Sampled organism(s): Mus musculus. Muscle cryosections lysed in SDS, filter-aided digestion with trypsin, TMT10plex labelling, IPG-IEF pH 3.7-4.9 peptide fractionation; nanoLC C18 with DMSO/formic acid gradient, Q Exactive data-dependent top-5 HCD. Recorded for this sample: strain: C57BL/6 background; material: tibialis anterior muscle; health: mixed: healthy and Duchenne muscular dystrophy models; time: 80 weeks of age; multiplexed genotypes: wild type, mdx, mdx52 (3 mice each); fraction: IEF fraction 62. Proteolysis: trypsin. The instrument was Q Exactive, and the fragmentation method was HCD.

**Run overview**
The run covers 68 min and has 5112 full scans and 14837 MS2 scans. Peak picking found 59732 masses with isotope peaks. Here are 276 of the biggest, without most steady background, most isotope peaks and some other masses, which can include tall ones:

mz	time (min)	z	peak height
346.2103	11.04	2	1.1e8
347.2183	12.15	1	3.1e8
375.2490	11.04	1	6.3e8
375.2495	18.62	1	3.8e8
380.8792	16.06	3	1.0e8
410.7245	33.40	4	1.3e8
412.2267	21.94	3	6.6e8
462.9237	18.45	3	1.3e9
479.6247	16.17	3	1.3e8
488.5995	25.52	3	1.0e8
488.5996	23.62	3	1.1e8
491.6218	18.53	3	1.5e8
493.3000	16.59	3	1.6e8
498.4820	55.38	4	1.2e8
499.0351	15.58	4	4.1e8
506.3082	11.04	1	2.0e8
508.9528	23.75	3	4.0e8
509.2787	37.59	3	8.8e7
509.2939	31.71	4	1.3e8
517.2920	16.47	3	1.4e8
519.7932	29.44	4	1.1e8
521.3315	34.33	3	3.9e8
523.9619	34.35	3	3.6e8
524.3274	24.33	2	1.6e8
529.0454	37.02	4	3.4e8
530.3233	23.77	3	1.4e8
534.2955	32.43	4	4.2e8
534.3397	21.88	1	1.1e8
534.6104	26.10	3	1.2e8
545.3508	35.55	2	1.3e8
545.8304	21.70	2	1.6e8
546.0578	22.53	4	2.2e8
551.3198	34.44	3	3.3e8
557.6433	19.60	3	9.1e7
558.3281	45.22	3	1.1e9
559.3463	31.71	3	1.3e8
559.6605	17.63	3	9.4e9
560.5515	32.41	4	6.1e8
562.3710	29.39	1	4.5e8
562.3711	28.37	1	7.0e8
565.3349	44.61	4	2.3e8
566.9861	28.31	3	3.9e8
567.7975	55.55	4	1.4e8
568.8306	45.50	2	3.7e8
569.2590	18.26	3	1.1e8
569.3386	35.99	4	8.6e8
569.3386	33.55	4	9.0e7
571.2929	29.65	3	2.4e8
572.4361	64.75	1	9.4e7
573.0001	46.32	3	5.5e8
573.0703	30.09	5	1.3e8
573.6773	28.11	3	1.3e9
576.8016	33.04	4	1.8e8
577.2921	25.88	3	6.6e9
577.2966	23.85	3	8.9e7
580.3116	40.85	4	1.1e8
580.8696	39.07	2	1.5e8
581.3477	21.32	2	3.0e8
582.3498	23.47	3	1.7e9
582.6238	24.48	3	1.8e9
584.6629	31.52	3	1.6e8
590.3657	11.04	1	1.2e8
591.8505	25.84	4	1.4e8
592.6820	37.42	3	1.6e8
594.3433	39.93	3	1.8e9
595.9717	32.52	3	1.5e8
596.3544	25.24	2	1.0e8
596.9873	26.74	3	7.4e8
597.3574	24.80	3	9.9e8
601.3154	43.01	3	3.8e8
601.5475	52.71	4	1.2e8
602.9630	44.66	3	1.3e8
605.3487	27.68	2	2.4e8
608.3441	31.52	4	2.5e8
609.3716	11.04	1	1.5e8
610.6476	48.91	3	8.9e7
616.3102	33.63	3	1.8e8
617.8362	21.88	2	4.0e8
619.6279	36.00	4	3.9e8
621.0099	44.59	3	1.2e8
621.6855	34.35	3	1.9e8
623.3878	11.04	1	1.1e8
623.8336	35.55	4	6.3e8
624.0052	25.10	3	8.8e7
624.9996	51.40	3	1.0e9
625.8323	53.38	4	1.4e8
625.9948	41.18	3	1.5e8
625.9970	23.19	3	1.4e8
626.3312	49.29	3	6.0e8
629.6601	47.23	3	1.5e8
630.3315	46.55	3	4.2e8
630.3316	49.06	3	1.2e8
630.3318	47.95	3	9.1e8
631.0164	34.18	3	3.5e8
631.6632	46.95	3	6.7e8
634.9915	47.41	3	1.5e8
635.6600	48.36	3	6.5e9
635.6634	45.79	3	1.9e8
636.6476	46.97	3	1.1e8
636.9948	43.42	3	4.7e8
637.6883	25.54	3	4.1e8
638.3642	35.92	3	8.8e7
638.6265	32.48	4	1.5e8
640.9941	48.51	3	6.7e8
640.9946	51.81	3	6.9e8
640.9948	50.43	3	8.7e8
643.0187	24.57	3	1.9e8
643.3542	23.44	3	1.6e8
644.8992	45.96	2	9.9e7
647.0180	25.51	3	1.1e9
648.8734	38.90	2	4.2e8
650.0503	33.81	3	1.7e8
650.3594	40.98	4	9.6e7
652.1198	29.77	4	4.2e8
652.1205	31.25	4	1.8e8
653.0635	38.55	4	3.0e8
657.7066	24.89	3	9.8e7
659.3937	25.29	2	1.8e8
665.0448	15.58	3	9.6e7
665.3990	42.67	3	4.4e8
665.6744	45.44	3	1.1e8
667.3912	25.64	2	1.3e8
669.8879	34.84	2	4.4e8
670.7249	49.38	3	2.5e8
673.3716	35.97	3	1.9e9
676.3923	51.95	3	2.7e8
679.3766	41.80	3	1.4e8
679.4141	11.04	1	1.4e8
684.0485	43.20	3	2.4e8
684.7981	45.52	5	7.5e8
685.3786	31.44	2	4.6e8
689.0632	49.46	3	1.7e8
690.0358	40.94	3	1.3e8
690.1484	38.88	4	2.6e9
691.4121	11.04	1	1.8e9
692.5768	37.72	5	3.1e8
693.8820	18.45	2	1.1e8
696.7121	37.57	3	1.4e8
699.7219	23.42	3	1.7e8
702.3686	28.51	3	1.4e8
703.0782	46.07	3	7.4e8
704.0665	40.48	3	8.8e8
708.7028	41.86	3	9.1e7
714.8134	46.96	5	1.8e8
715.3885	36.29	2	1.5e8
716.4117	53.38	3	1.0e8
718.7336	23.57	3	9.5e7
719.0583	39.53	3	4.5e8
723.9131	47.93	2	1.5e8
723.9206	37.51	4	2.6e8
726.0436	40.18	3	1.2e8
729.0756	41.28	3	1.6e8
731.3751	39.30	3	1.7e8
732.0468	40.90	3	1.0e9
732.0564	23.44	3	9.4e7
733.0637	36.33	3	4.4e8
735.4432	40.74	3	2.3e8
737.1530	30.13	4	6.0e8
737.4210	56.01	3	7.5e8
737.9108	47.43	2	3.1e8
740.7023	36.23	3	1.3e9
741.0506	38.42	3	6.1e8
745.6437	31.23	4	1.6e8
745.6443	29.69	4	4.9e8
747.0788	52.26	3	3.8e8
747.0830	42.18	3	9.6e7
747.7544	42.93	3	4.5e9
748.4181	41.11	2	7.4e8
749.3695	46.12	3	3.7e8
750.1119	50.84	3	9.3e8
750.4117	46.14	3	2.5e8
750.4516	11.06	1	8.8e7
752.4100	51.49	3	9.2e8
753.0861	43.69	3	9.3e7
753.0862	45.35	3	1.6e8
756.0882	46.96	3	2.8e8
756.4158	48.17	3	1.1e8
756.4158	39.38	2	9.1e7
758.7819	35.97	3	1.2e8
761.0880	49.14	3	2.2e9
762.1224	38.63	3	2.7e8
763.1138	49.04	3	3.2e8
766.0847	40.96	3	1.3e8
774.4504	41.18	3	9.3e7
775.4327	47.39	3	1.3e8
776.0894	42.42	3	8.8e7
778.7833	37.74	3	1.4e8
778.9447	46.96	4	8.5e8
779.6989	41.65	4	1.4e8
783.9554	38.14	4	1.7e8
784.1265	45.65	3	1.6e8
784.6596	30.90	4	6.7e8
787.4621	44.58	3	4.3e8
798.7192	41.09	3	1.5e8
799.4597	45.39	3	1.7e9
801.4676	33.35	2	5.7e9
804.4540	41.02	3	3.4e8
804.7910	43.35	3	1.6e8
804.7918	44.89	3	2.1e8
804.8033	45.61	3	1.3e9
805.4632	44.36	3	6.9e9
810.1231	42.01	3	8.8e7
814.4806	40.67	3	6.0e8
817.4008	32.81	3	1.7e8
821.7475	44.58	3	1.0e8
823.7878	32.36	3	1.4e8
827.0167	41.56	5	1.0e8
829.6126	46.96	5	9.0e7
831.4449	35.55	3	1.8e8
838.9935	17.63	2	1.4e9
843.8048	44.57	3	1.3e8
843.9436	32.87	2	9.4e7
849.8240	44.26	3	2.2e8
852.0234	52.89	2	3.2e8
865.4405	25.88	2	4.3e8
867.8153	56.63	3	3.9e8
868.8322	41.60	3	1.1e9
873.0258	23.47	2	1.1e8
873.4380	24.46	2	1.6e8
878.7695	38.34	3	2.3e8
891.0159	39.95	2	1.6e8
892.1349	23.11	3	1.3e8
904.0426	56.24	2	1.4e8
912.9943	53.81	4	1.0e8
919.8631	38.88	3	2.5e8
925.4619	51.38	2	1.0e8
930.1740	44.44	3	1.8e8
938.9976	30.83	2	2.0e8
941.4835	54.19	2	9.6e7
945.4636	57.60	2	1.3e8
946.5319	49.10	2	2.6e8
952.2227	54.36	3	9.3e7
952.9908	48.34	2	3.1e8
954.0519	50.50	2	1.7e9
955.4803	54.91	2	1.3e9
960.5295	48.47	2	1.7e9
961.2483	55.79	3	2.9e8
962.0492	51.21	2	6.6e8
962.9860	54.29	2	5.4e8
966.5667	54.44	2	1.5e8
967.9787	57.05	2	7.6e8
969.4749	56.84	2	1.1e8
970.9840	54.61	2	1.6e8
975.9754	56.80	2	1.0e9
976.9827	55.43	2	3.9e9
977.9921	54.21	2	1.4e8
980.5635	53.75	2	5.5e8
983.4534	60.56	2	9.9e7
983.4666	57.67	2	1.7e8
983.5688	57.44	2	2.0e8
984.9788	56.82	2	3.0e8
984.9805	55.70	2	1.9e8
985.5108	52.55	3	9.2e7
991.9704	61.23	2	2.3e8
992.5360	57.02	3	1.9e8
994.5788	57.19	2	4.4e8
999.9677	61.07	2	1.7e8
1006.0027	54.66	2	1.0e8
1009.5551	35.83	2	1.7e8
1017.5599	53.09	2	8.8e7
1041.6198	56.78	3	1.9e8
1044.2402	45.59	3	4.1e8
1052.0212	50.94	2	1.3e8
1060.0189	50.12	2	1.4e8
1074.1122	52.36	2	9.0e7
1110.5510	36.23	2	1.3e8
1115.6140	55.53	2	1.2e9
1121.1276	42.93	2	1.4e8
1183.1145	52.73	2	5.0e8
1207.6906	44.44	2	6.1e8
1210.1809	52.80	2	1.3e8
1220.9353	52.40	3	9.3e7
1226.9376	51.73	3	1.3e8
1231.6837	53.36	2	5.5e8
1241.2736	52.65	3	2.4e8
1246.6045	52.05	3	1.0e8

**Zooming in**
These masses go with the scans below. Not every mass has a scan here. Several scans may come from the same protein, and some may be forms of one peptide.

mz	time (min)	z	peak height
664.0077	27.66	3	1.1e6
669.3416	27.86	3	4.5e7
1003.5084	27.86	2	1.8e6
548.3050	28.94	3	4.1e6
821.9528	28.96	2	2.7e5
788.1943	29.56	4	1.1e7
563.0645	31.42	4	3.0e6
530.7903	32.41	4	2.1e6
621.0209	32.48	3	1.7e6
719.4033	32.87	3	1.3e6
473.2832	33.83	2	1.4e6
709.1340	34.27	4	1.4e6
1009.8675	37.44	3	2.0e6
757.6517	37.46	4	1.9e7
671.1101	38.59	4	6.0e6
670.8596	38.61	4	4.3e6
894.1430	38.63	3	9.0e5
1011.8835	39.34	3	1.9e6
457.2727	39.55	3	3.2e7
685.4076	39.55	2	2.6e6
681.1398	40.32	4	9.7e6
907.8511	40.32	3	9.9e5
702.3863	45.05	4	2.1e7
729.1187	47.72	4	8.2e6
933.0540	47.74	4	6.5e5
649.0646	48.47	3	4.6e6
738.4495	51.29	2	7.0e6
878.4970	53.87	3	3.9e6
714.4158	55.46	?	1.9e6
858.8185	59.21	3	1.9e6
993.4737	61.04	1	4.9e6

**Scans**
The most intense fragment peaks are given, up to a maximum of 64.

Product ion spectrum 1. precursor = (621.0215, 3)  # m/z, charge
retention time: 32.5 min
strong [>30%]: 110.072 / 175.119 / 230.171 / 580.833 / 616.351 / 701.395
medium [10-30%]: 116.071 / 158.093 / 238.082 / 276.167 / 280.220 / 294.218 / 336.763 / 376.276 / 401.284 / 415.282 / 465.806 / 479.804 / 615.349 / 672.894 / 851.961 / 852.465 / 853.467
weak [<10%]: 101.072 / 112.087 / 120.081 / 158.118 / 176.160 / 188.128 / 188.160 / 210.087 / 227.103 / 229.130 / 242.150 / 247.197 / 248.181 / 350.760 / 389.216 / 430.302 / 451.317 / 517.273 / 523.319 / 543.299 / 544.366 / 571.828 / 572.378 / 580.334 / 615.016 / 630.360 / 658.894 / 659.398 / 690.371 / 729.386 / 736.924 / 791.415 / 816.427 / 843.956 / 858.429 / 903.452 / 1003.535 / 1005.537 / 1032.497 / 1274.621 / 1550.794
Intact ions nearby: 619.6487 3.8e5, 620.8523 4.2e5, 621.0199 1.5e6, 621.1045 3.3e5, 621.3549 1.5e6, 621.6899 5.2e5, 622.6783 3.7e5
Peptide call: (tmt)-K(tmt)LEESDALQE(me)AR 90%
Protein: Mitochondrial import inner membrane translocase subunit TIM44 (Timm44, O35857)
Fragment ions: 580.83 b6^2+; 230.17 whole tag; 175.12 y1; 616.35 b7^2+; 701.40 y6; 672.89 b8^2+; 294.22 b1^2+; 415.28 b3^2+; 158.09 y1-NH3; 615.35 parent-NH3^3+; 479.80 b4^2+; 903.45 y8; 1032.50 y9; 101.07 imm Q; 571.83 b6-H2O^2+; 736.92 b9^2+; 523.32 b5^2+; 112.09 imm R-NH3; 630.36 y5; 1274.62 y11; 517.27 y4; 350.76 b2^2+; 816.43 y7; 229.13 y2-NH3; 389.22 y3; 615.02 parent-H2O^3+; 242.15 internal LQ

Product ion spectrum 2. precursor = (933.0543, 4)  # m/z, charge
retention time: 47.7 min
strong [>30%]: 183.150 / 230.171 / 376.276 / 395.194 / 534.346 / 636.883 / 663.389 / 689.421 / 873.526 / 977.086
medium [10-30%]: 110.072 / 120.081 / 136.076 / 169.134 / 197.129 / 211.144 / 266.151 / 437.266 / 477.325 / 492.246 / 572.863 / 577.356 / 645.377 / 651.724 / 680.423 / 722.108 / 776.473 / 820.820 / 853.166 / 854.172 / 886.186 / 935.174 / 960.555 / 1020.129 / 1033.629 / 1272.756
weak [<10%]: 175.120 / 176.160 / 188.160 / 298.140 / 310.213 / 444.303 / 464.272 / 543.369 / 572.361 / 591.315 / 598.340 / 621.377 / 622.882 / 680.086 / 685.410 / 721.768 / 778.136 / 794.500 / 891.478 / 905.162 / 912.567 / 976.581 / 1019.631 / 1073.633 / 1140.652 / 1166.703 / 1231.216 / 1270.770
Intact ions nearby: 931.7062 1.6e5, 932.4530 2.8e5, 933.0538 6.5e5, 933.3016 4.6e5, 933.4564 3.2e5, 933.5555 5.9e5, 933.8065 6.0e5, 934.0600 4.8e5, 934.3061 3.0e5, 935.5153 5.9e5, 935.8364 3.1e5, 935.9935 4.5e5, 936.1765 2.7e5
Peptide call: (tmt)-TLVNK(tmt)EEPPK(tmt)ELPPAEPVLSPLEGTK(tmt) 99%
Protein: Polymerase delta-interacting protein 3 (Poldip3, Q8BG81)
Fragment ions: 230.17 whole tag; 534.35 y3; 873.53 y6; 376.28 y1; 663.39 y4; 977.09 b11^2+; 636.88 b7^2+; 395.19 internal PPAE; 183.15 internal LP-CO; 689.42 b12^3+; 1033.63 b12^2+; 960.56 y7; 820.82 b16^3+; 853.17 b17^3+; 651.72 b11^3+; 169.13 internal PV-CO; 197.13 internal PV; 492.25 internal PPAEP; 776.47 y5; 211.14 internal LP; 477.33 y2; 1272.76 b7; 645.38 y4-H2O; 266.15 internal PPA; 437.27 y6^2+; 886.19 b18^3+; 543.37 b3; 1073.63 y8; 572.36 b6^2+; 444.30 b2; 794.50 internal PPK(tmt)EL; 591.32 internal PPAEPV; 298.14 internal PAE; 721.77 b13^3+; 685.41 b8^2+; 912.57 b10^2+; 310.21 internal PVL

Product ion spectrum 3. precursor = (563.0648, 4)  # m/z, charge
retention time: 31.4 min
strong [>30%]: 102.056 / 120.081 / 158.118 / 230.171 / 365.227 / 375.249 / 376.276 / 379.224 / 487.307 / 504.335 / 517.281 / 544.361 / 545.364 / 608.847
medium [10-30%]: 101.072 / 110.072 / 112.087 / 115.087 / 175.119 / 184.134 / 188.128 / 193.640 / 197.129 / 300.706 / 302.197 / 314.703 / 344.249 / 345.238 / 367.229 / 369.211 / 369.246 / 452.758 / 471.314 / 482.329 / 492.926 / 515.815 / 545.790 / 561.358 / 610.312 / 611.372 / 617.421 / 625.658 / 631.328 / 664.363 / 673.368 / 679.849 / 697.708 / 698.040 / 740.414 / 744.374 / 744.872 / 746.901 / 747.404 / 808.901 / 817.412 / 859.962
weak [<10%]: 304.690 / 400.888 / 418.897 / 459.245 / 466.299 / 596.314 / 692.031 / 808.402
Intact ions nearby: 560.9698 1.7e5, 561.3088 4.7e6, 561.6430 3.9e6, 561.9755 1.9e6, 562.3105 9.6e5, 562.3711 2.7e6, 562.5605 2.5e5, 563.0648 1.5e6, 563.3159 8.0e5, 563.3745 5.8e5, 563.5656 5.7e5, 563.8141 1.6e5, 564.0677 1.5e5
Peptide call: (tmt)-RLEEFEGEREQLQK(tmt) 99%
Protein: Golgin subfamily A member 3 (Golga3, P55937)
Fragment ions: 230.17 whole tag; 376.28 y1; 120.08 imm F; 102.06 imm E; 504.34 y2; 608.85 y8^2+; 379.22 b4^2+; 487.31 y2-NH3; 517.28 b6^2+; 679.85 b9-NH3^2+; 314.70 b3^2+; 610.31 b8^2+; 611.37 b3-NH3; 193.64 b1^2+; 482.33 b2-NH3; 740.41 b4-NH3; 617.42 y3; 673.37 y9^2+; 545.79 b7^2+; 747.40 y10^2+ iso1; 746.90 y10^2+; 101.07 imm Q; 744.87 b10-NH3^2+ iso1; 808.90 b11-NH3^2+ iso1; 744.37 b10-NH3^2+; 112.09 imm R-NH3; 452.76 b5^2+; 515.82 y6^2+; 664.36 y9-H2O^2+; 808.40 b11-NH3^2+; 459.25 b9^3+

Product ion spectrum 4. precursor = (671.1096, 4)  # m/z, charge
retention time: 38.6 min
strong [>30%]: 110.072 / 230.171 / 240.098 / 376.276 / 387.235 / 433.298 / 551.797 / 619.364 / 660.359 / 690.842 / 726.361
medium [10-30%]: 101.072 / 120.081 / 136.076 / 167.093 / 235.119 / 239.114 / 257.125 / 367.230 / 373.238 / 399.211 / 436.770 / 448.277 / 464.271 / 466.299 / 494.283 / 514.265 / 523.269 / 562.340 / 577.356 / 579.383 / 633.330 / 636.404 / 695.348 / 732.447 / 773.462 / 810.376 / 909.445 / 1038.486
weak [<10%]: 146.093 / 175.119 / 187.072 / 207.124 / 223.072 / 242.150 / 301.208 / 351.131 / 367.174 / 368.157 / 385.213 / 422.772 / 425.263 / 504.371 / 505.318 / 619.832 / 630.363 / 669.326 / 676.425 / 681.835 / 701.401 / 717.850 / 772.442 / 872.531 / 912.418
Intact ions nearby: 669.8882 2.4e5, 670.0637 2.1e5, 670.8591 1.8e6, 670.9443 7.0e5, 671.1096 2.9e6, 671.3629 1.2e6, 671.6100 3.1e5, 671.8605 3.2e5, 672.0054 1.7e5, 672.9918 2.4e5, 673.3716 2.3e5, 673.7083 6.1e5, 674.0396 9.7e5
Peptide call: (tmt)-HVIGHVDDYDALQQQIGEGK(tmt) as its M+1 isotope 98%
Protein: Myomegalin (Pde4dip, Q80YT7)
Fragment ions: 619.36 y4; 690.84 b10^2+; 110.07 imm H; 433.30 y2; 726.36 b11^2+; 230.17 whole tag; 551.80 b8^2+; 376.28 y1; 387.24 b5^2+; 579.38 b3; 101.07 imm Q; 466.30 b2; 494.28 b7^2+; 367.23 b1; 436.77 b6^2+; 257.13 internal QQ; 636.40 b4; 562.34 y3; 732.45 y5; 773.46 b5; 136.08 imm Y; 633.33 b9^2+; 681.84 b10-H2O^2+; 187.07 internal DA; 872.53 b6; 242.15 internal LQ

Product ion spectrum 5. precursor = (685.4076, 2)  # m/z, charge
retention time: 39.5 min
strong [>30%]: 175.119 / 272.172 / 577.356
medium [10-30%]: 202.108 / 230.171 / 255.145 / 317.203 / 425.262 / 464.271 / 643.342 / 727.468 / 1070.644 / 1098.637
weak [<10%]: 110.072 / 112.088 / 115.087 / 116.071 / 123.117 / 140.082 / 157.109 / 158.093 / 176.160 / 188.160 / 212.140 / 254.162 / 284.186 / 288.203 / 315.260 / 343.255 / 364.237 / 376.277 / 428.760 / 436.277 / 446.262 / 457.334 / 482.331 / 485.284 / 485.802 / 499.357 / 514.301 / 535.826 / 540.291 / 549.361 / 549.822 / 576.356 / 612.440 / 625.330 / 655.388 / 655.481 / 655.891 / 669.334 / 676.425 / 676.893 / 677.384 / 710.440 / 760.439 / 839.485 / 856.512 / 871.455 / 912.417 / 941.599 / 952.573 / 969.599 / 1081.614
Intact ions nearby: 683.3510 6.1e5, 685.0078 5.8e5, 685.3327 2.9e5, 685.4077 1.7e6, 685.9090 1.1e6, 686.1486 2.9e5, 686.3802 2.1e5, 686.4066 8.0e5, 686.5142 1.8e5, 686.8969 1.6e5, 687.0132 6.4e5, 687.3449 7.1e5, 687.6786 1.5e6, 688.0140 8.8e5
Peptide call: (tmt)-IRIDELEPR 99%
Protein: Neutral alpha-glucosidase AB (Ganab, Q8BHN3)
Fragment ions: 272.17 y2; 175.12 y1; 230.17 whole tag; 727.47 b4; 255.15 y2-NH3; 1070.64 a7; 1098.64 b7; 643.34 y5; 158.09 y1-NH3; 676.89 parent-NH3^2+; 856.51 b5; 710.44 b4-NH3; 254.16 y2-H2O; 364.24 b4^2+; 343.26 b1; 112.09 imm R-NH3; 549.82 b7^2+; 514.30 y4; 839.49 b5-NH3; 969.60 b6; 482.33 b2-NH3; 499.36 b2; 315.26 a1; 157.11 y1-H2O; 428.76 b5^2+; 1081.61 b7-NH3; 952.57 b6-NH3; 625.33 y5-H2O; 941.60 a6; 612.44 b3; 871.46 y7

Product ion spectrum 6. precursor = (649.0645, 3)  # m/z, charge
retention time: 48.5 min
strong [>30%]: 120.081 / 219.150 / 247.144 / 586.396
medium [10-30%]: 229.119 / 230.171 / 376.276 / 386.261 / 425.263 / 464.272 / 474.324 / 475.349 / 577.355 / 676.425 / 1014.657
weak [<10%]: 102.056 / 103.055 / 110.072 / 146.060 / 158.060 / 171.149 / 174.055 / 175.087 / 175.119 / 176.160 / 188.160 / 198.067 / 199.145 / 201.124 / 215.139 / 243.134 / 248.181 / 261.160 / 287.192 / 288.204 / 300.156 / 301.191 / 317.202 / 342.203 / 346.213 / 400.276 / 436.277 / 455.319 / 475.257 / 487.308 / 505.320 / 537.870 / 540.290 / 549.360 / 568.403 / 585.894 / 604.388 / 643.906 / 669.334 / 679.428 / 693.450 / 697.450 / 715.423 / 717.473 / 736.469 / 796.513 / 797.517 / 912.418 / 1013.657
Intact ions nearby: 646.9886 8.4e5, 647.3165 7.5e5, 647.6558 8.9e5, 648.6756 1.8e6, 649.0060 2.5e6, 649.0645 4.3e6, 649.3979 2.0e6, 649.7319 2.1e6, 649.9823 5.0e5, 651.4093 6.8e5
Peptide call: FVVELADPK(tmt)LEVK(tmt) 99%
Protein: Myosin-binding protein C, slow-type (Mybpc1, Q6P6L5)
Fragment ions: 586.40 y6^2+; 120.08 imm F; 219.15 a2; 247.14 b2; 230.17 whole tag; 376.28 y1; 229.12 internal VE; 475.35 y2; 604.39 y3; 201.12 internal VE-CO; 697.45 internal PK(tmt)LE; 455.32 internal PK(tmt); 717.47 y4; 346.21 b3; 215.14 internal EL-CO; 199.15 internal VV; 537.87 y5^2+; 243.13 internal EL; 171.15 internal VV-CO; 568.40 internal PK(tmt)L; 643.91 y7^2+; 679.43 y8^2+; 342.20 internal VEL; 797.52 internal PK(tmt)LEV iso1; 796.51 internal PK(tmt)LEV; 475.26 b4; 102.06 imm E; 300.16 internal LAD

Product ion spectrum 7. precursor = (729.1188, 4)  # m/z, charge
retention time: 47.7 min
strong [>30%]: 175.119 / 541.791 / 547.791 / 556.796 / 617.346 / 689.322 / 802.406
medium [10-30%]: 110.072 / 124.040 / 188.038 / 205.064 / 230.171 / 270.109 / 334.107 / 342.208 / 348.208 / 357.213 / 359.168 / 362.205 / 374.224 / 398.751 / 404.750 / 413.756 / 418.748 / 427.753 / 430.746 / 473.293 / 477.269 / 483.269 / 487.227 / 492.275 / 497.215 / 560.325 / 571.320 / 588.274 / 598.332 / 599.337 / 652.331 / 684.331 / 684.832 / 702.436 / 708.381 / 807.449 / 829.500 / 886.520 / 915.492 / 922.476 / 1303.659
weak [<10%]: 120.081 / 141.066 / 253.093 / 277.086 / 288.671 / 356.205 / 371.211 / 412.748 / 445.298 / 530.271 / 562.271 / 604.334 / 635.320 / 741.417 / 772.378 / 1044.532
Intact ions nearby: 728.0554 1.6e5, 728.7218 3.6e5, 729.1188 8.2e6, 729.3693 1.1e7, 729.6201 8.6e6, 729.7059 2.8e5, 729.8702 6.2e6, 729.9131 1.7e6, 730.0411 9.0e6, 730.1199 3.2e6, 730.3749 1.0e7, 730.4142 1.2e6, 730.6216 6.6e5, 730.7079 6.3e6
Peptide call: (tmt)-SGVSGIVGM(ox)EVDGLPFHDVHAEM(ox)IR 90%
Protein: D-glutamate cyclase, mitochondrial (Dglucy, Q8BH86)
Fragment ions: 617.35 b5; 175.12 y1; 110.07 imm H; 230.17 whole tag; 652.33 y11-CH4SO^2+; 708.38 y6-CH4SO; 473.29 b3; 357.21 internal VSGI; 684.83 y11^2+ iso1; 571.32 y5-CH4SO; 829.50 b7; 807.45 y7-CH4SO; 560.33 b4; 599.34 b5-H2O; 922.48 y8-CH4SO; 684.33 y11^2+; 334.11 internal GM(ox)E; 886.52 b8; 374.22 b2; 497.22 internal PFHD; 1303.66 y11-CH4SO; 120.08 imm F; 530.27 y9-CH4SO^2+; 445.30 a3; 772.38 y6; 562.27 y9^2+; 635.32 y5

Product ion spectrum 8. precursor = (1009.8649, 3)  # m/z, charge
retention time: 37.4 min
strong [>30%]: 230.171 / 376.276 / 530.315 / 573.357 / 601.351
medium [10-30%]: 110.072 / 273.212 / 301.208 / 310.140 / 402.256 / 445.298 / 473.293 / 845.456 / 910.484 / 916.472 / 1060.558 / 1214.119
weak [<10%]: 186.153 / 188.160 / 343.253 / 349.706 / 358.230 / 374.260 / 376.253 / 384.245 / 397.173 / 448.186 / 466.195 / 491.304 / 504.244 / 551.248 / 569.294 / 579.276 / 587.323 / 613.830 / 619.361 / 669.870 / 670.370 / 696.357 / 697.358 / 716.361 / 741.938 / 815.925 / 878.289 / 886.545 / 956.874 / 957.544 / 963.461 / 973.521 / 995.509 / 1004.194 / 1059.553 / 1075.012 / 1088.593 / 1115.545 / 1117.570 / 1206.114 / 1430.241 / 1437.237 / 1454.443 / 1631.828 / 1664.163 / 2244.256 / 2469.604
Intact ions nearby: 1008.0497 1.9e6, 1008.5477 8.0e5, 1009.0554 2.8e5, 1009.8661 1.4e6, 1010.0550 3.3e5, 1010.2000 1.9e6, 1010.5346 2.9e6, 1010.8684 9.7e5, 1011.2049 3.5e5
Peptide call: (tmt)-ATAGAPPDSSLVTYELHSRPEQDK(tmt) 99%
Protein: Dynactin subunit 2 (Dctn2, Q99KJ8)
Fragment ions: 230.17 whole tag; 601.35 b5; 530.32 b4; 376.28 y1; 573.36 a5; 301.21 b1; 402.26 b2; 473.29 b3; 845.46 y5; 273.21 a1; 445.30 a3; 1214.12 y19^2+; 910.48 b8; 310.14 internal PPD; 110.07 imm H; 374.26 a2; 619.36 y3; 670.37 y9^2+ iso1; 491.30 y2; 669.87 y9^2+; 1088.59 y7; 1059.55 y16^2+; 1004.19 parent-NH3^3+; 815.93 y11^2+; 384.25 b2-H2O; 397.17 internal PPDS

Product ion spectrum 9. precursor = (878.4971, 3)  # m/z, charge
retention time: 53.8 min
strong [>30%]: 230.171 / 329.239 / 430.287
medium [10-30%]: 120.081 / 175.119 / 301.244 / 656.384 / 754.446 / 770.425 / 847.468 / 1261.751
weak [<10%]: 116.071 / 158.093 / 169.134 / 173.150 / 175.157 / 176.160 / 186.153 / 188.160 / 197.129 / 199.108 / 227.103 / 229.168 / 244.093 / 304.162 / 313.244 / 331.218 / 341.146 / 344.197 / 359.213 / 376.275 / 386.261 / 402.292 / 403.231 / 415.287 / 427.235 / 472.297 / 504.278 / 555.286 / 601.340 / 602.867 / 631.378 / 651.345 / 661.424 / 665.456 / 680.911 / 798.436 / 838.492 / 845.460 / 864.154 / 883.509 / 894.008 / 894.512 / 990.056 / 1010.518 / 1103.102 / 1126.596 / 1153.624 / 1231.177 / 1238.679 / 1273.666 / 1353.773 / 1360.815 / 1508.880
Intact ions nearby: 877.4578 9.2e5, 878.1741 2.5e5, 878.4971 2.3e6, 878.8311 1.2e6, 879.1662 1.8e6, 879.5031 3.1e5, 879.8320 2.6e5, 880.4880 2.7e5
Peptide call: (tmt)-VTPENLQDFVGK(tmt)PVFTVER 99%
Protein: Lon protease homolog, mitochondrial (Lonp1, Q8CGK3)
Fragment ions: 230.17 whole tag; 329.24 b1; 430.29 b2; 175.12 y1; 847.47 y7; 301.24 a1; 754.45 y11^2+; 770.43 b5; 120.08 imm F; 656.38 b4; 1261.75 y9; 1126.60 b8; 631.38 y9^2+; 341.15 internal PEN; 883.51 b6; 415.29 internal GK(tmt); 894.51 b12^2+ iso1; 894.01 b12^2+; 402.29 a2; 661.42 internal FVGK(tmt); 199.11 internal TP; 504.28 y4; 244.09 internal EN; 304.16 y2; 227.10 internal PE; 169.13 internal PV-CO; 1360.82 y10; 680.91 y10^2+; 197.13 internal PV; 403.23 y3; 651.35 y5; 602.87 y8^2+; 1273.67 b9; 158.09 y1-NH3; 344.20 internal PVF

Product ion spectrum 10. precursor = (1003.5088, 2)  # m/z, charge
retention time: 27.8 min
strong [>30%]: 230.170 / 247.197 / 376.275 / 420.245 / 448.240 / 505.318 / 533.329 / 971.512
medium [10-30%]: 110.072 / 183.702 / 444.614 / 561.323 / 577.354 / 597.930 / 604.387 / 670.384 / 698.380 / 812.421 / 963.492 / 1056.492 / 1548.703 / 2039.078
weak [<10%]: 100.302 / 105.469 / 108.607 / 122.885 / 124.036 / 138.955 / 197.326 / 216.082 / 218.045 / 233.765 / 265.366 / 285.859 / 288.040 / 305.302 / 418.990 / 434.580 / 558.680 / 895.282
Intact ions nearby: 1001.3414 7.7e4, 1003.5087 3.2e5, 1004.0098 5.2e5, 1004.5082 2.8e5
Peptide call: (tmt)-W(diox)LHNEDQM(ox)AVEK(tmt) 90%
Protein: Transaldolase (Taldo1, Q93092)
Fragment ions: 230.17 whole tag; 448.24 b1; 376.28 y1; 505.32 y2; 533.33 a2; 971.51 parent-CH4SO^2+; 420.25 a1; 1056.49 b6; 561.32 b2; 670.38 a3; 698.38 b3; 110.07 imm H; 604.39 y3; 812.42 b4

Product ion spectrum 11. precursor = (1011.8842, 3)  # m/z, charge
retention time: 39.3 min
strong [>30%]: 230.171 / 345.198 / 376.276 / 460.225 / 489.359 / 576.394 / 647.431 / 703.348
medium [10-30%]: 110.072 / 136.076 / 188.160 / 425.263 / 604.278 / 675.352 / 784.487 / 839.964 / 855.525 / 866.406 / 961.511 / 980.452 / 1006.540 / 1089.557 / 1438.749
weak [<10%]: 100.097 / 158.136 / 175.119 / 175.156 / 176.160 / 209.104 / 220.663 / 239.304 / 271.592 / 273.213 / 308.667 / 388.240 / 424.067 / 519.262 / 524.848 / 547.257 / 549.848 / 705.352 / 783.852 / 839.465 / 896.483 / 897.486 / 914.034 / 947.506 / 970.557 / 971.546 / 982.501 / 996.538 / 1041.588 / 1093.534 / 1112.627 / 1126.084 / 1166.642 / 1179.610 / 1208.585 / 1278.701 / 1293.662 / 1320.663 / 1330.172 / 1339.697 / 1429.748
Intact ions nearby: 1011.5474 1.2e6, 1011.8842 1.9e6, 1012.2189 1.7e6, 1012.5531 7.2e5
Peptide call: (tmt)-DDSGVYNINLK(tmt)NEAGEAHASIK(tmt) as its M+1 isotope 99%
Protein: Myosin-binding protein C, slow-type (Mybpc1, Q6P6L5)
Fragment ions: 230.17 whole tag; 460.23 b2; 376.28 y1; 576.39 y3; 703.35 b5; 647.43 y4; 489.36 y2; 345.20 b1; 980.45 b7; 604.28 b4; 110.07 imm H; 675.35 a5; 839.96 b11^2+ iso1; 855.53 y6; 136.08 imm Y; 866.41 b6; 1089.56 b16^2+; 784.49 y5; 1041.59 y8; 547.26 b3; 1320.66 b10; 209.10 internal AH; 1112.63 y9; 1278.70 y20-NH3^2+; 519.26 a3; 839.47 b11^2+; 896.48 b12^2+; 970.56 y14^2+; 1093.53 b8

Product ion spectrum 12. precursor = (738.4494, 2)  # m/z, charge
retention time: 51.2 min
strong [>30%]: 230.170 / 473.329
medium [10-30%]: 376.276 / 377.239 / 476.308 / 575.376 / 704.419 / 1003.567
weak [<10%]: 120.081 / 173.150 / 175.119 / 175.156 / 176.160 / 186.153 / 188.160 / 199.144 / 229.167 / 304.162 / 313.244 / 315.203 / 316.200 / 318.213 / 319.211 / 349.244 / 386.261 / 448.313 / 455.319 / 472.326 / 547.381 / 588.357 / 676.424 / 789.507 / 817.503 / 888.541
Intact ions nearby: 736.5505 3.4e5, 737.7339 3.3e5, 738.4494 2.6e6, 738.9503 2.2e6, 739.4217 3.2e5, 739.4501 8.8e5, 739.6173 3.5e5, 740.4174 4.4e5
Peptide call: (tmt)-FVVELADPK(tmt) 99%
Protein: Myosin-binding protein C, slow-type (Mybpc1, Q6P6L5)
Fragment ions: 473.33 y2; 230.17 whole tag; 377.24 b1; 476.31 b2; 704.42 b4; 1003.57 b7; 376.28 y1; 575.38 b3; 349.24 a1; 817.50 b5; 448.31 a2; 888.54 b6; 676.42 a4; 547.38 a3; 455.32 y2-H2O; 120.08 imm F; 588.36 y3; 789.51 a5; 199.14 internal VV

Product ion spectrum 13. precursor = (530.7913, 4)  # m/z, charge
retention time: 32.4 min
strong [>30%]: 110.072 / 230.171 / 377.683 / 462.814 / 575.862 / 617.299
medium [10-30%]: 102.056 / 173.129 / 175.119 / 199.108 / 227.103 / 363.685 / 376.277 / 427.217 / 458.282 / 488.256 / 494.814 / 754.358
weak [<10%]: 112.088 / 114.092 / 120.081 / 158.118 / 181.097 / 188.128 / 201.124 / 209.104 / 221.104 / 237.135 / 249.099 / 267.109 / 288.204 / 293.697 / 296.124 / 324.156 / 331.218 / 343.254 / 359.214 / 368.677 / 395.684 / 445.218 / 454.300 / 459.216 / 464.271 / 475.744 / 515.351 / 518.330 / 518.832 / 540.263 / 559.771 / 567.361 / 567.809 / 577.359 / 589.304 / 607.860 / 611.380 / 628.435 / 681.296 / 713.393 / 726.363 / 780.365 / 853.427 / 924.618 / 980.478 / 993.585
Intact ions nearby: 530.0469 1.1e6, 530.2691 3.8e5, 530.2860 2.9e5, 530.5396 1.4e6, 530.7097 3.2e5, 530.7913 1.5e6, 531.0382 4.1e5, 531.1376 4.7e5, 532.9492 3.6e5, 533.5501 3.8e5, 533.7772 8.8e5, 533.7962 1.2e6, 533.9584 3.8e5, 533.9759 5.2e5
Peptide call: unidentified

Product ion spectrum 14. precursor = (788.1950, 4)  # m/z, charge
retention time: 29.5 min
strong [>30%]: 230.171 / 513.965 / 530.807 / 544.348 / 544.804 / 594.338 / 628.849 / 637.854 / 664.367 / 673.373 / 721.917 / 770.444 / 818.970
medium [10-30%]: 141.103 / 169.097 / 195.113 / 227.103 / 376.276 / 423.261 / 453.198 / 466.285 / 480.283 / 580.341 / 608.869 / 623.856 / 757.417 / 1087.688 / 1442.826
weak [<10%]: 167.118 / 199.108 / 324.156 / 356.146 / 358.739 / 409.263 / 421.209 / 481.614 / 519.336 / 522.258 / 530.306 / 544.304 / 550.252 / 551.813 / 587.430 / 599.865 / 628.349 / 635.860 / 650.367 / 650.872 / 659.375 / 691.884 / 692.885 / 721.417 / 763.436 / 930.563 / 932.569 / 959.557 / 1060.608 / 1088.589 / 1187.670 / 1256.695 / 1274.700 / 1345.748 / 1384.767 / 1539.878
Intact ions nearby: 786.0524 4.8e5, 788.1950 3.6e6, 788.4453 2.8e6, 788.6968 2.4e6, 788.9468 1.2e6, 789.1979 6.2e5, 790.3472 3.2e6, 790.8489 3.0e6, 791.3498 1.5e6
Peptide call: (tmt)-K(tmt)EENEVSAPAPPPEEPNK(tmt)E(me)K(tmt) 90%
Protein: Myosin-binding protein C, slow-type (Mybpc1, Q6P6L5)
Fragment ions: 544.80 b5^2+; 628.85 b7-H2O^2+; 721.92 y8^2+; 637.85 b7^2+; 544.35 y5^2+; 594.34 b6^2+; 818.97 y10^2+; 770.44 y9^2+; 673.37 b8^2+; 664.37 b8-H2O^2+; 513.97 y9^3+; 230.17 whole tag; 480.28 b4^2+; 1087.69 y5; 169.10 internal AP; 141.10 internal AP-CO; 423.26 b3^2+; 453.20 internal PPEE; 376.28 y1; 608.87 y6^2+; 195.11 internal PP; 1442.83 y8; 757.42 b10^2+; 227.10 internal PE; 519.34 y2; 550.25 internal PPPEE; 358.74 b2^2+; 356.15 internal PEE; 324.16 internal PPE; 1539.88 y9; 599.87 y6-H2O^2+; 199.11 internal PE-CO; 167.12 internal PP-CO; 1187.67 b6; 421.21 internal PPPE; 481.61 y8^3+; 1345.75 b8; 1274.70 b7; 959.56 b4; 1256.70 b7-H2O; 587.43 b1

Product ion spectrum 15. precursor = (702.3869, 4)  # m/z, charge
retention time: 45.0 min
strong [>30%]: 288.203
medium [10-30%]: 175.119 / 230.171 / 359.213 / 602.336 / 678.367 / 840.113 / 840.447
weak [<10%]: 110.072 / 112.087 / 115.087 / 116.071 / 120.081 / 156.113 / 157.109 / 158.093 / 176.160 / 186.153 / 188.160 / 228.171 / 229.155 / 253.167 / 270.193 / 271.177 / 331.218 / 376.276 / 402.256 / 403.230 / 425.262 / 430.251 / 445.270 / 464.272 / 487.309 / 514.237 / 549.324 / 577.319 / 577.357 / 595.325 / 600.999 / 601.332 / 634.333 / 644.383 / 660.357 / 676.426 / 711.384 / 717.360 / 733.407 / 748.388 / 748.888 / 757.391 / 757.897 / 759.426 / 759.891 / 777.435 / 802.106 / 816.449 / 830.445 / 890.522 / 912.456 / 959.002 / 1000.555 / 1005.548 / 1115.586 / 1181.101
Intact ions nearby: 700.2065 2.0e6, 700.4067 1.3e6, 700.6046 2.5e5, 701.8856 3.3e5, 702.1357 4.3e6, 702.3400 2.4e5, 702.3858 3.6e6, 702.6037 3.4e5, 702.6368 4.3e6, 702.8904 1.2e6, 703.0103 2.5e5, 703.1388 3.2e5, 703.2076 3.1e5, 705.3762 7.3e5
Peptide call: none found

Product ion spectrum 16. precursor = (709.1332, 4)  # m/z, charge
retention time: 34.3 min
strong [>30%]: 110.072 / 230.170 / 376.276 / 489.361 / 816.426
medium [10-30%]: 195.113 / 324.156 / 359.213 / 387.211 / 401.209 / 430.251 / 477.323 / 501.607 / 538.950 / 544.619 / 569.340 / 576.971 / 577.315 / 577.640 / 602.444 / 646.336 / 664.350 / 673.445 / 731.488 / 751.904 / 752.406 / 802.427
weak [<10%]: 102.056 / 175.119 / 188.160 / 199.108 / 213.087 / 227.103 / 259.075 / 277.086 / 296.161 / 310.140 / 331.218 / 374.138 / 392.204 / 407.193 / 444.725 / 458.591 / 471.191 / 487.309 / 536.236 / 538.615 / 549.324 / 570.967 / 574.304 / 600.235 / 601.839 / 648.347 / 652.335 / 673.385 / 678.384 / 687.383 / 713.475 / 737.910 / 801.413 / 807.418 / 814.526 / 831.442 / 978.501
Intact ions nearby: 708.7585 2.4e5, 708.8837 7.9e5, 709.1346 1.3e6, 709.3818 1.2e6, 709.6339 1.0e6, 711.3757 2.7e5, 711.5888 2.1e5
Peptide call: (tmt)-EAFSHSQK(tmt)EEPPEM(ox)ELLK(tmt) as its M+1 isotope 65% / (tmt)-EAFSHSQK(tmt)EEP(ox)PEMELLK(tmt) as its M+1 isotope 15% / (tmt)-EAFSHSQK(tmt)EEPP(ox)EMELLK(tmt) as its M+1 isotope 15%
Positional isomers that this scan does not fully resolve.
Protein: Trafficking protein particle complex 8 (Trappc8, A0A286YCX6)
Fragment ions, taking the likeliest candidate: 489.36 y2; 376.28 y1; 230.17 whole tag; 816.43 b10^2+; 110.07 imm H; 602.44 y3; 664.35 b4; 577.32 b3; 576.97 b11^3+; 752.41 b9^2+ iso1; 751.90 b9^2+; 430.25 b2; 731.49 y4; 324.16 internal EPP; 646.34 b4-H2O; 544.62 b10^3+; 501.61 b9^3+; 195.11 internal PP; 359.21 b1; 401.21 b5^2+; 227.10 internal EP; 713.48 y4-H2O; 444.73 b6^2+; 687.38 b8^2+; 814.53 y5-CH4SO; 259.08 internal EM(ox)-H2O; 458.59 b8^3+; 801.41 b5; 471.19 internal PPEM(ox); 549.32 a3; 102.06 imm E; 277.09 internal EM(ox); 678.38 b8-H2O^2+; 652.34 b13^3+; 199.11 internal EP-CO; 374.14 internal PEM(ox); 392.20 b5-H2O^2+; 600.24 internal PPEM(ox)E; 487.31 internal K(tmt)E; 807.42 b10-H2O^2+; 331.22 a1

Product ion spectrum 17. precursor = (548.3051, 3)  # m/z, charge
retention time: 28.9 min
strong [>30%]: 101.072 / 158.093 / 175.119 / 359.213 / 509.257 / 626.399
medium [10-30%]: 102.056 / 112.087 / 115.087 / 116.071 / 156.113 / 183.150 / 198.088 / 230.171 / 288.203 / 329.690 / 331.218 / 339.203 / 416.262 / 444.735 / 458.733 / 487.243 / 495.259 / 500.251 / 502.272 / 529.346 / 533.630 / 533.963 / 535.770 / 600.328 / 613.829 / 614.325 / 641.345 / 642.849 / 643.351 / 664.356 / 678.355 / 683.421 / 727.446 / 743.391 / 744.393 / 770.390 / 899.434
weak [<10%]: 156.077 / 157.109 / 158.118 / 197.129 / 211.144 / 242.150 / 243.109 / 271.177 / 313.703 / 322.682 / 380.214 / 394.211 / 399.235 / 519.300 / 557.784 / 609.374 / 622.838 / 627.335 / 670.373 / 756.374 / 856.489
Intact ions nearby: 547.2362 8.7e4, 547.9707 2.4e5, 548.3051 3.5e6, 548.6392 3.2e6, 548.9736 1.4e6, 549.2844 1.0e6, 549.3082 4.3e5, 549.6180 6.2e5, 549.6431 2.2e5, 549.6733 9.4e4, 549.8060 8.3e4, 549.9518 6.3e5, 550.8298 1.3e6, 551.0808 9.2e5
Peptide call: (tmt)-EE(me)REETPIQLR 85%
Protein: Telethonin (Tcap, O70548)
Fragment ions: 175.12 y1; 626.40 y5; 101.07 imm Q; 158.09 y1-NH3; 509.26 b6^2+; 359.21 b1; 614.33 b8^2+; 230.17 whole tag; 458.73 b5^2+; 678.36 b9^2+; 102.06 imm E; 643.35 y10^2+ iso1; 112.09 imm R-NH3; 642.85 y10^2+; 183.15 internal PI-CO; 339.20 internal PIQ; 416.26 y3; 529.35 y4; 331.22 a1; 727.45 y6; 500.25 b6-H2O^2+; 288.20 y2; 329.69 b3^2+; 641.35 b3-NH3; 502.27 b2; 770.39 b4-NH3; 899.43 b5-NH3; 271.18 y2-NH3; 394.21 b4^2+; 856.49 y7; 211.14 internal PI; 557.78 b7^2+; 609.37 y5-NH3; 399.24 y3-NH3; 242.15 internal IQ; 313.70 y5^2+; 157.11 y1-H2O

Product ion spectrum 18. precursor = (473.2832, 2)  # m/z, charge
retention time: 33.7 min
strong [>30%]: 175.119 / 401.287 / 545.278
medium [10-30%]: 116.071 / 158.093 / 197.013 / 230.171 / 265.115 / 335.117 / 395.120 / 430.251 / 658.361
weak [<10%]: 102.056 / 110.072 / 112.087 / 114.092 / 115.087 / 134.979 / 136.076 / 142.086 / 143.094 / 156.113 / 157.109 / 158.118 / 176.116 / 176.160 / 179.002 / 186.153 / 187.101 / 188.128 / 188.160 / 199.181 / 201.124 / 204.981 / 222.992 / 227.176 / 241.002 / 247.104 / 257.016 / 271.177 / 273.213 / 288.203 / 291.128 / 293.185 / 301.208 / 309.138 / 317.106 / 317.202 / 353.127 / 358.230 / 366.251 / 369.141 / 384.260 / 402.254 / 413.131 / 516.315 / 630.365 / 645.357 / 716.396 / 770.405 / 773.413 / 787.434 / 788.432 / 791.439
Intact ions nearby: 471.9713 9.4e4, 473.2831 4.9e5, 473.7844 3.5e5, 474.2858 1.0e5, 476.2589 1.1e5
Peptide call: none found

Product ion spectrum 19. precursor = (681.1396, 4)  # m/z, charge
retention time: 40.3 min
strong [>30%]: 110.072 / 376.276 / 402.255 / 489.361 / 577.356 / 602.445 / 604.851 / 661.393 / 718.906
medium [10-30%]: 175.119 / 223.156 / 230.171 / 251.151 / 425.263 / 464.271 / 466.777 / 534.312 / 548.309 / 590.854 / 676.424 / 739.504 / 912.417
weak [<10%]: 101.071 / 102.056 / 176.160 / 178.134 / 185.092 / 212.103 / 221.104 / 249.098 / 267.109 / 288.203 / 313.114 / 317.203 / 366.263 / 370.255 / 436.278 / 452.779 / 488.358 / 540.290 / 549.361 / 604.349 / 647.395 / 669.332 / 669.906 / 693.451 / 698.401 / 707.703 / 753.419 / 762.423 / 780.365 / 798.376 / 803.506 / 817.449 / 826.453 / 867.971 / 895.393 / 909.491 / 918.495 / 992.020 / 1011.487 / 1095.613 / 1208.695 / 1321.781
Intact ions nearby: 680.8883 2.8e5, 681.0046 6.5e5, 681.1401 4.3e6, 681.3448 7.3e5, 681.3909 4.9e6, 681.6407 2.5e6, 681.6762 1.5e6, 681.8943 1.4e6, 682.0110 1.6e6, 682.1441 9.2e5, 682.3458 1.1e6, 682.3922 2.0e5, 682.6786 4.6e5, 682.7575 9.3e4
Peptide call: (tmt)-TK(tmt)DEYLIN(deam)SQTTEHIIK(tmt) 98%
Protein: Isoleucine--tRNA ligase, mitochondrial (Iars2, Q8BIJ6)
Fragment ions: 489.36 y2; 110.07 imm H; 604.85 b6^2+; 376.28 y1; 402.26 b3^2+; 602.45 y3; 718.91 b8^2+; 661.39 b7^2+; 548.31 b5^2+; 230.17 whole tag; 466.78 b4^2+; 590.85 y8-H2O^2+; 223.16 internal HI-CO; 739.50 y4; 251.15 internal HI; 762.42 b9^2+; 370.26 y4^2+; 249.10 internal EH-H2O; 1208.70 b6; 267.11 internal EH; 826.45 b10^2+; 803.51 b3; 1321.78 b7; 753.42 b9-H2O^2+; 1095.61 b5; 102.06 imm E; 817.45 b10-H2O^2+; 101.07 imm Q; 867.97 b11-H2O^2+; 992.02 b13^2+; 918.50 b12-H2O^2+

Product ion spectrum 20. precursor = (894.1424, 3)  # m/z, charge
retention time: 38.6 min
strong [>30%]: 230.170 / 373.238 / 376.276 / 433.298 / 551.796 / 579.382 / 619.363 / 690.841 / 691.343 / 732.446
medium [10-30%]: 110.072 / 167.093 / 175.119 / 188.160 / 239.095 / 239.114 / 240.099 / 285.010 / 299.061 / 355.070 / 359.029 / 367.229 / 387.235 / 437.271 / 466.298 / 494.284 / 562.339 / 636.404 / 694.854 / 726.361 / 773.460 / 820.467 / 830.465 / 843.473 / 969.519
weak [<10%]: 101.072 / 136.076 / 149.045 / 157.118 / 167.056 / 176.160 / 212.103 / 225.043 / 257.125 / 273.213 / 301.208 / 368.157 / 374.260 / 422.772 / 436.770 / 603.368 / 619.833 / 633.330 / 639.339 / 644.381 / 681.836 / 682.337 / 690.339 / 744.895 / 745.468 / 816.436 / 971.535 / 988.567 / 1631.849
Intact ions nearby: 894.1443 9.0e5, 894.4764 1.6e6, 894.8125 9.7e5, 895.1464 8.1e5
Peptide call: (tmt)-HVIGHVDDYDALQQQIGEGK(tmt) 99%
Protein: Myomegalin (Pde4dip, Q80YT7)
Fragment ions: 230.17 whole tag; 619.36 y4; 691.34 b10^2+ iso1; 433.30 y2; 690.84 b10^2+; 551.80 b8^2+; 376.28 y1; 732.45 y5; 579.38 b3; 726.36 b11^2+; 367.23 b1; 466.30 b2; 387.24 b5^2+; 636.40 b4; 110.07 imm H; 562.34 y3; 494.28 b7^2+; 773.46 b5; 843.47 y6-NH3; 682.34 b10-H2O^2+ iso1; 257.13 internal QQ; 681.84 b10-H2O^2+; 988.57 y7; 745.47 a5; 136.08 imm Y; 633.33 b9^2+; 101.07 imm Q; 971.54 y7-NH3; 436.77 b6^2+

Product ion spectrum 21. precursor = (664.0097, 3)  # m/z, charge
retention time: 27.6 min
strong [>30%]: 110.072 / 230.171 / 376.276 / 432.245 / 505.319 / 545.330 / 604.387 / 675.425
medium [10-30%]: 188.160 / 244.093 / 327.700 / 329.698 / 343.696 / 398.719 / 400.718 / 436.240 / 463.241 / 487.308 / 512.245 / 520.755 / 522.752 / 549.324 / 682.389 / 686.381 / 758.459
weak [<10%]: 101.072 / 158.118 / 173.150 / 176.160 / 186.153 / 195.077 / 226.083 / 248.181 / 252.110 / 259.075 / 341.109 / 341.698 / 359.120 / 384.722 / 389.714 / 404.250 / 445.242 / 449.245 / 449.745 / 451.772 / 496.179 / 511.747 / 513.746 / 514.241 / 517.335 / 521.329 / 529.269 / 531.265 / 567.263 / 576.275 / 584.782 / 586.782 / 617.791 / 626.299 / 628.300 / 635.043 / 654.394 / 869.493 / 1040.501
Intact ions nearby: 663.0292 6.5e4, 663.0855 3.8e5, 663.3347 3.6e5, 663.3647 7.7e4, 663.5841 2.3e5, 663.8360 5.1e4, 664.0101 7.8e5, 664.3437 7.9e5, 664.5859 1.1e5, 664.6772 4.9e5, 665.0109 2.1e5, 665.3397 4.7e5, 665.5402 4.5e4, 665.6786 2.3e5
Compared with scan 10, the neutral mass is about 16.00 Da lighter. Shared peaks include scan 10's y1, y2 and y3. Shifted by that mass: that scan's b1 to 432.25, b2 to 545.33, b3 to 682.39, b6 to 1040.50.
Peptide call: (tmt)-W(ox)LHNEDQM(ox)AVEK(tmt) 90%
Protein: Transaldolase (Taldo1, Q93092)
Fragment ions: 230.17 whole tag; 505.32 y2; 376.28 y1; 110.07 imm H; 604.39 y3; 432.25 b1; 675.43 y4; 545.33 b2; 520.76 b6^2+; 487.31 y2-H2O; 682.39 b3; 398.72 b4^2+; 512.25 b6-NH3^2+; 758.46 y5-CH4SO; 244.09 internal NE; 463.24 b5^2+; 341.70 b3^2+; 517.34 a2; 654.39 a3; 584.78 b7^2+; 511.75 b6-H2O^2+; 359.12 internal NED; 252.11 internal HN; 389.71 b4-H2O^2+; 1040.50 b6; 226.08 internal NE-H2O; 101.07 imm Q; 496.18 internal HNED; 341.11 internal NED-H2O; 576.28 b7-NH3^2+; 404.25 a1

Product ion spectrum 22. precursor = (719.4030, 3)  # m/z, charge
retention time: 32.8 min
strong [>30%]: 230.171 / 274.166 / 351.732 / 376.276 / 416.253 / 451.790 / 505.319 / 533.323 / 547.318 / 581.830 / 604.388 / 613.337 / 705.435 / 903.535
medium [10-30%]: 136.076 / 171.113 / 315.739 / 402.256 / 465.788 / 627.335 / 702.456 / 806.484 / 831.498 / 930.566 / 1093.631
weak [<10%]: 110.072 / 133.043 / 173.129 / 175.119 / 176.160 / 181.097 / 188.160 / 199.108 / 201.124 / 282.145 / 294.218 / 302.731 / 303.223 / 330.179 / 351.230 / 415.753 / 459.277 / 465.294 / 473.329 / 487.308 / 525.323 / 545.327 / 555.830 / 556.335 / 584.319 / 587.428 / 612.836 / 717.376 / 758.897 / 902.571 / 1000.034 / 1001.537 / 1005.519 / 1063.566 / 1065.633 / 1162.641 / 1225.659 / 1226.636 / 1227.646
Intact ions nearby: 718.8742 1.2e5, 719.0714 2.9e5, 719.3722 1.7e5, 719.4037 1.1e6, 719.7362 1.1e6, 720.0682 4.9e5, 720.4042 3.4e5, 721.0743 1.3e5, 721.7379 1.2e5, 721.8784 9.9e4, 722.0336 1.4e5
Peptide call: (tmt)-K(tmt)N(deam)EVYC(cam)PTTVEK(tmt) 99%
Protein: Isoform 3 of Titin (Ttn, A2ASS6-3)
Fragment ions: 416.25 b3^2+; 351.73 b2^2+; 230.17 whole tag; 376.28 y1; 505.32 y2; 903.54 y6; 705.44 y4; 604.39 y3; 547.32 b5^2+; 465.79 b4^2+; 627.34 b6^2+; 702.46 b2; 930.57 b4; 806.48 y5; 831.50 b3; 136.08 imm Y; 171.11 internal PT-CO; 1093.63 b5; 181.10 internal PT-H2O; 487.31 y2-H2O; 199.11 internal PT; 173.13 internal TV-CO; 902.57 a4; 587.43 b1; 1065.63 a5; 133.04 imm C(cam); 717.38 b8-H2O^2+; 294.22 b1^2+; 201.12 internal TV; 1063.57 y7; 1226.64 y8

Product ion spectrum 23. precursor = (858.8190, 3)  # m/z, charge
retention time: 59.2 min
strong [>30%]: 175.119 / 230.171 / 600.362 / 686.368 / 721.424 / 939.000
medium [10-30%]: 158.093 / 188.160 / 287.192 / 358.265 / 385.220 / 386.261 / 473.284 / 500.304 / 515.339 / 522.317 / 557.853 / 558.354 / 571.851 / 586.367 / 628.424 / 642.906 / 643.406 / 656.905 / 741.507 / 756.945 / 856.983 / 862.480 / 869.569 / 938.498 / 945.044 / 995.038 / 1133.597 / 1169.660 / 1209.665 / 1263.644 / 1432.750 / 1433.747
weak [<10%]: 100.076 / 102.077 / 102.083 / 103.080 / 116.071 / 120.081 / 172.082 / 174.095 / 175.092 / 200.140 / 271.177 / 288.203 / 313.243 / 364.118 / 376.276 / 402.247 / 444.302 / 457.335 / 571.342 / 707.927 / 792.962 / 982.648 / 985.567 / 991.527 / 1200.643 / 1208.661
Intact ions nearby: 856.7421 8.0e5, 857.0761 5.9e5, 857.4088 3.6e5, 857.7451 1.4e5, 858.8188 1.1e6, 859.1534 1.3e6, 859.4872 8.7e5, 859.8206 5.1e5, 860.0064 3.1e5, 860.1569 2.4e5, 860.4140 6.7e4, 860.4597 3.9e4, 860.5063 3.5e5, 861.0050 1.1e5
Peptide call: (tmt)-GVNADK(tmt)VGIEAAEM(diox)LLANLR 90%
Protein: RNA 3'-terminal phosphate cyclase (RtcA, Q9D7H3)
Fragment ions: 230.17 whole tag; 686.37 b5; 175.12 y1; 600.36 b8^2+; 939.00 b14^2+ iso1; 721.42 b10^2+; 522.32 b6^2+; 287.19 b1; 945.04 y15^2+; 571.85 b7^2+; 938.50 b14^2+; 500.30 b3; 358.27 a2; 756.95 b11^2+; 473.28 y4; 586.37 y5; 656.91 b9^2+; 1133.60 y10; 1433.75 y13 iso1; 856.98 b13^2+; 1432.75 y13; 386.26 b2; 995.04 b15^2+; 862.48 y7; 385.22 y3-NH3; 158.09 y1-NH3; 271.18 y2-NH3; 571.34 b4; 402.25 y3; 364.12 internal AEM(diox); 288.20 y2; 991.53 y8; 457.34 internal K(tmt)V

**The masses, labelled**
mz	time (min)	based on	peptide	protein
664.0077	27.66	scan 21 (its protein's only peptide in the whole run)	(tmt)-W(ox)LHNEDQM(ox)AVEK(tmt)	Taldo1 (rests on one peptide)
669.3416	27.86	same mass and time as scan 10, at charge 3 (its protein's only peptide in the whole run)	(tmt)-W(diox)LHNEDQM(ox)AVEK(tmt)	Taldo1 (rests on one peptide)
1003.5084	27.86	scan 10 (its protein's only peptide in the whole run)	(tmt)-W(diox)LHNEDQM(ox)AVEK(tmt)	Taldo1 (rests on one peptide)
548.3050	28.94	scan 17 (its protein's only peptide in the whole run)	(tmt)-EE(me)REETPIQLR	Tcap (rests on one peptide)
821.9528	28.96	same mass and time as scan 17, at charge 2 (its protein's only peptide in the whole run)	(tmt)-EE(me)REETPIQLR	Tcap (rests on one peptide)
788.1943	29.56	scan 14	(tmt)-K(tmt)EENEVSAPAPPPEEPNK(tmt)E(me)K(tmt)	Mybpc1
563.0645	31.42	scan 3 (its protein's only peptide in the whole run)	(tmt)-RLEEFEGEREQLQK(tmt)	Golga3 (rests on one peptide)
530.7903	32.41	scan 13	not assigned	-
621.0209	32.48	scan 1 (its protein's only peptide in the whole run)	(tmt)-K(tmt)LEESDALQE(me)AR	Timm44 (rests on one peptide)
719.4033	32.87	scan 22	(tmt)-K(tmt)N(deam)EVYC(cam)PTTVEK(tmt)	Ttn
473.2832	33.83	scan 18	not assigned	-
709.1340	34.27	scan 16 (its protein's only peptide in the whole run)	(tmt)-EAFSHSQK(tmt)EEPPEM(ox)ELLK(tmt) as its M+1 isotope (site uncertain)	Trappc8 (rests on one peptide)
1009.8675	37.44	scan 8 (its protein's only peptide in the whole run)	(tmt)-ATAGAPPDSSLVTYELHSRPEQDK(tmt)	Dctn2 (rests on one peptide)
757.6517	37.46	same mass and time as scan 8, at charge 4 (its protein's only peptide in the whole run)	(tmt)-ATAGAPPDSSLVTYELHSRPEQDK(tmt)	Dctn2 (rests on one peptide)
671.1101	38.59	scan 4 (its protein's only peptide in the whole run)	(tmt)-HVIGHVDDYDALQQQIGEGK(tmt) as its M+1 isotope	Pde4dip (rests on one peptide)
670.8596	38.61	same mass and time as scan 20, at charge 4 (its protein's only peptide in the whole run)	(tmt)-HVIGHVDDYDALQQQIGEGK(tmt)	Pde4dip (rests on one peptide)
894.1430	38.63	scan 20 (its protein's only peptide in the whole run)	(tmt)-HVIGHVDDYDALQQQIGEGK(tmt)	Pde4dip (rests on one peptide)
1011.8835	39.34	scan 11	(tmt)-DDSGVYNINLK(tmt)NEAGEAHASIK(tmt) as its M+1 isotope	Mybpc1
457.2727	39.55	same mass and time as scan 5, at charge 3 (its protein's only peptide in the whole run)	(tmt)-IRIDELEPR	Ganab (rests on one peptide)
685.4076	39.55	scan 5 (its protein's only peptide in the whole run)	(tmt)-IRIDELEPR	Ganab (rests on one peptide)
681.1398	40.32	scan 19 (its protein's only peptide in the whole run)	(tmt)-TK(tmt)DEYLIN(deam)SQTTEHIIK(tmt)	Iars2 (rests on one peptide)
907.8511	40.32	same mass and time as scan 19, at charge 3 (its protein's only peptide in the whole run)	(tmt)-TK(tmt)DEYLIN(deam)SQTTEHIIK(tmt)	Iars2 (rests on one peptide)
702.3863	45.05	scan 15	not assigned	-
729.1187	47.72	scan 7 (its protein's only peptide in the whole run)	(tmt)-SGVSGIVGM(ox)EVDGLPFHDVHAEM(ox)IR	Dglucy (rests on one peptide)
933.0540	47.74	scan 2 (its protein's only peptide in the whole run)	(tmt)-TLVNK(tmt)EEPPK(tmt)ELPPAEPVLSPLEGTK(tmt)	Poldip3 (rests on one peptide)
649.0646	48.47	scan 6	FVVELADPK(tmt)LEVK(tmt)	Mybpc1
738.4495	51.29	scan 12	(tmt)-FVVELADPK(tmt)	Mybpc1
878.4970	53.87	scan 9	(tmt)-VTPENLQDFVGK(tmt)PVFTVER	Lonp1
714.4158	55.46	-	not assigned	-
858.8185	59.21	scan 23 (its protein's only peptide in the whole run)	(tmt)-GVNADK(tmt)VGIEAAEM(diox)LLANLR	RtcA (rests on one peptide)
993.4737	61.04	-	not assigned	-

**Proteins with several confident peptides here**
- Scans 6, 11, 12 and 14: 4 peptides of Myosin-binding protein C, slow-type (Mybpc1, Q6P6L5). These scans cover residues 7-26, 273-285 and 593-614 of its 1124 residues.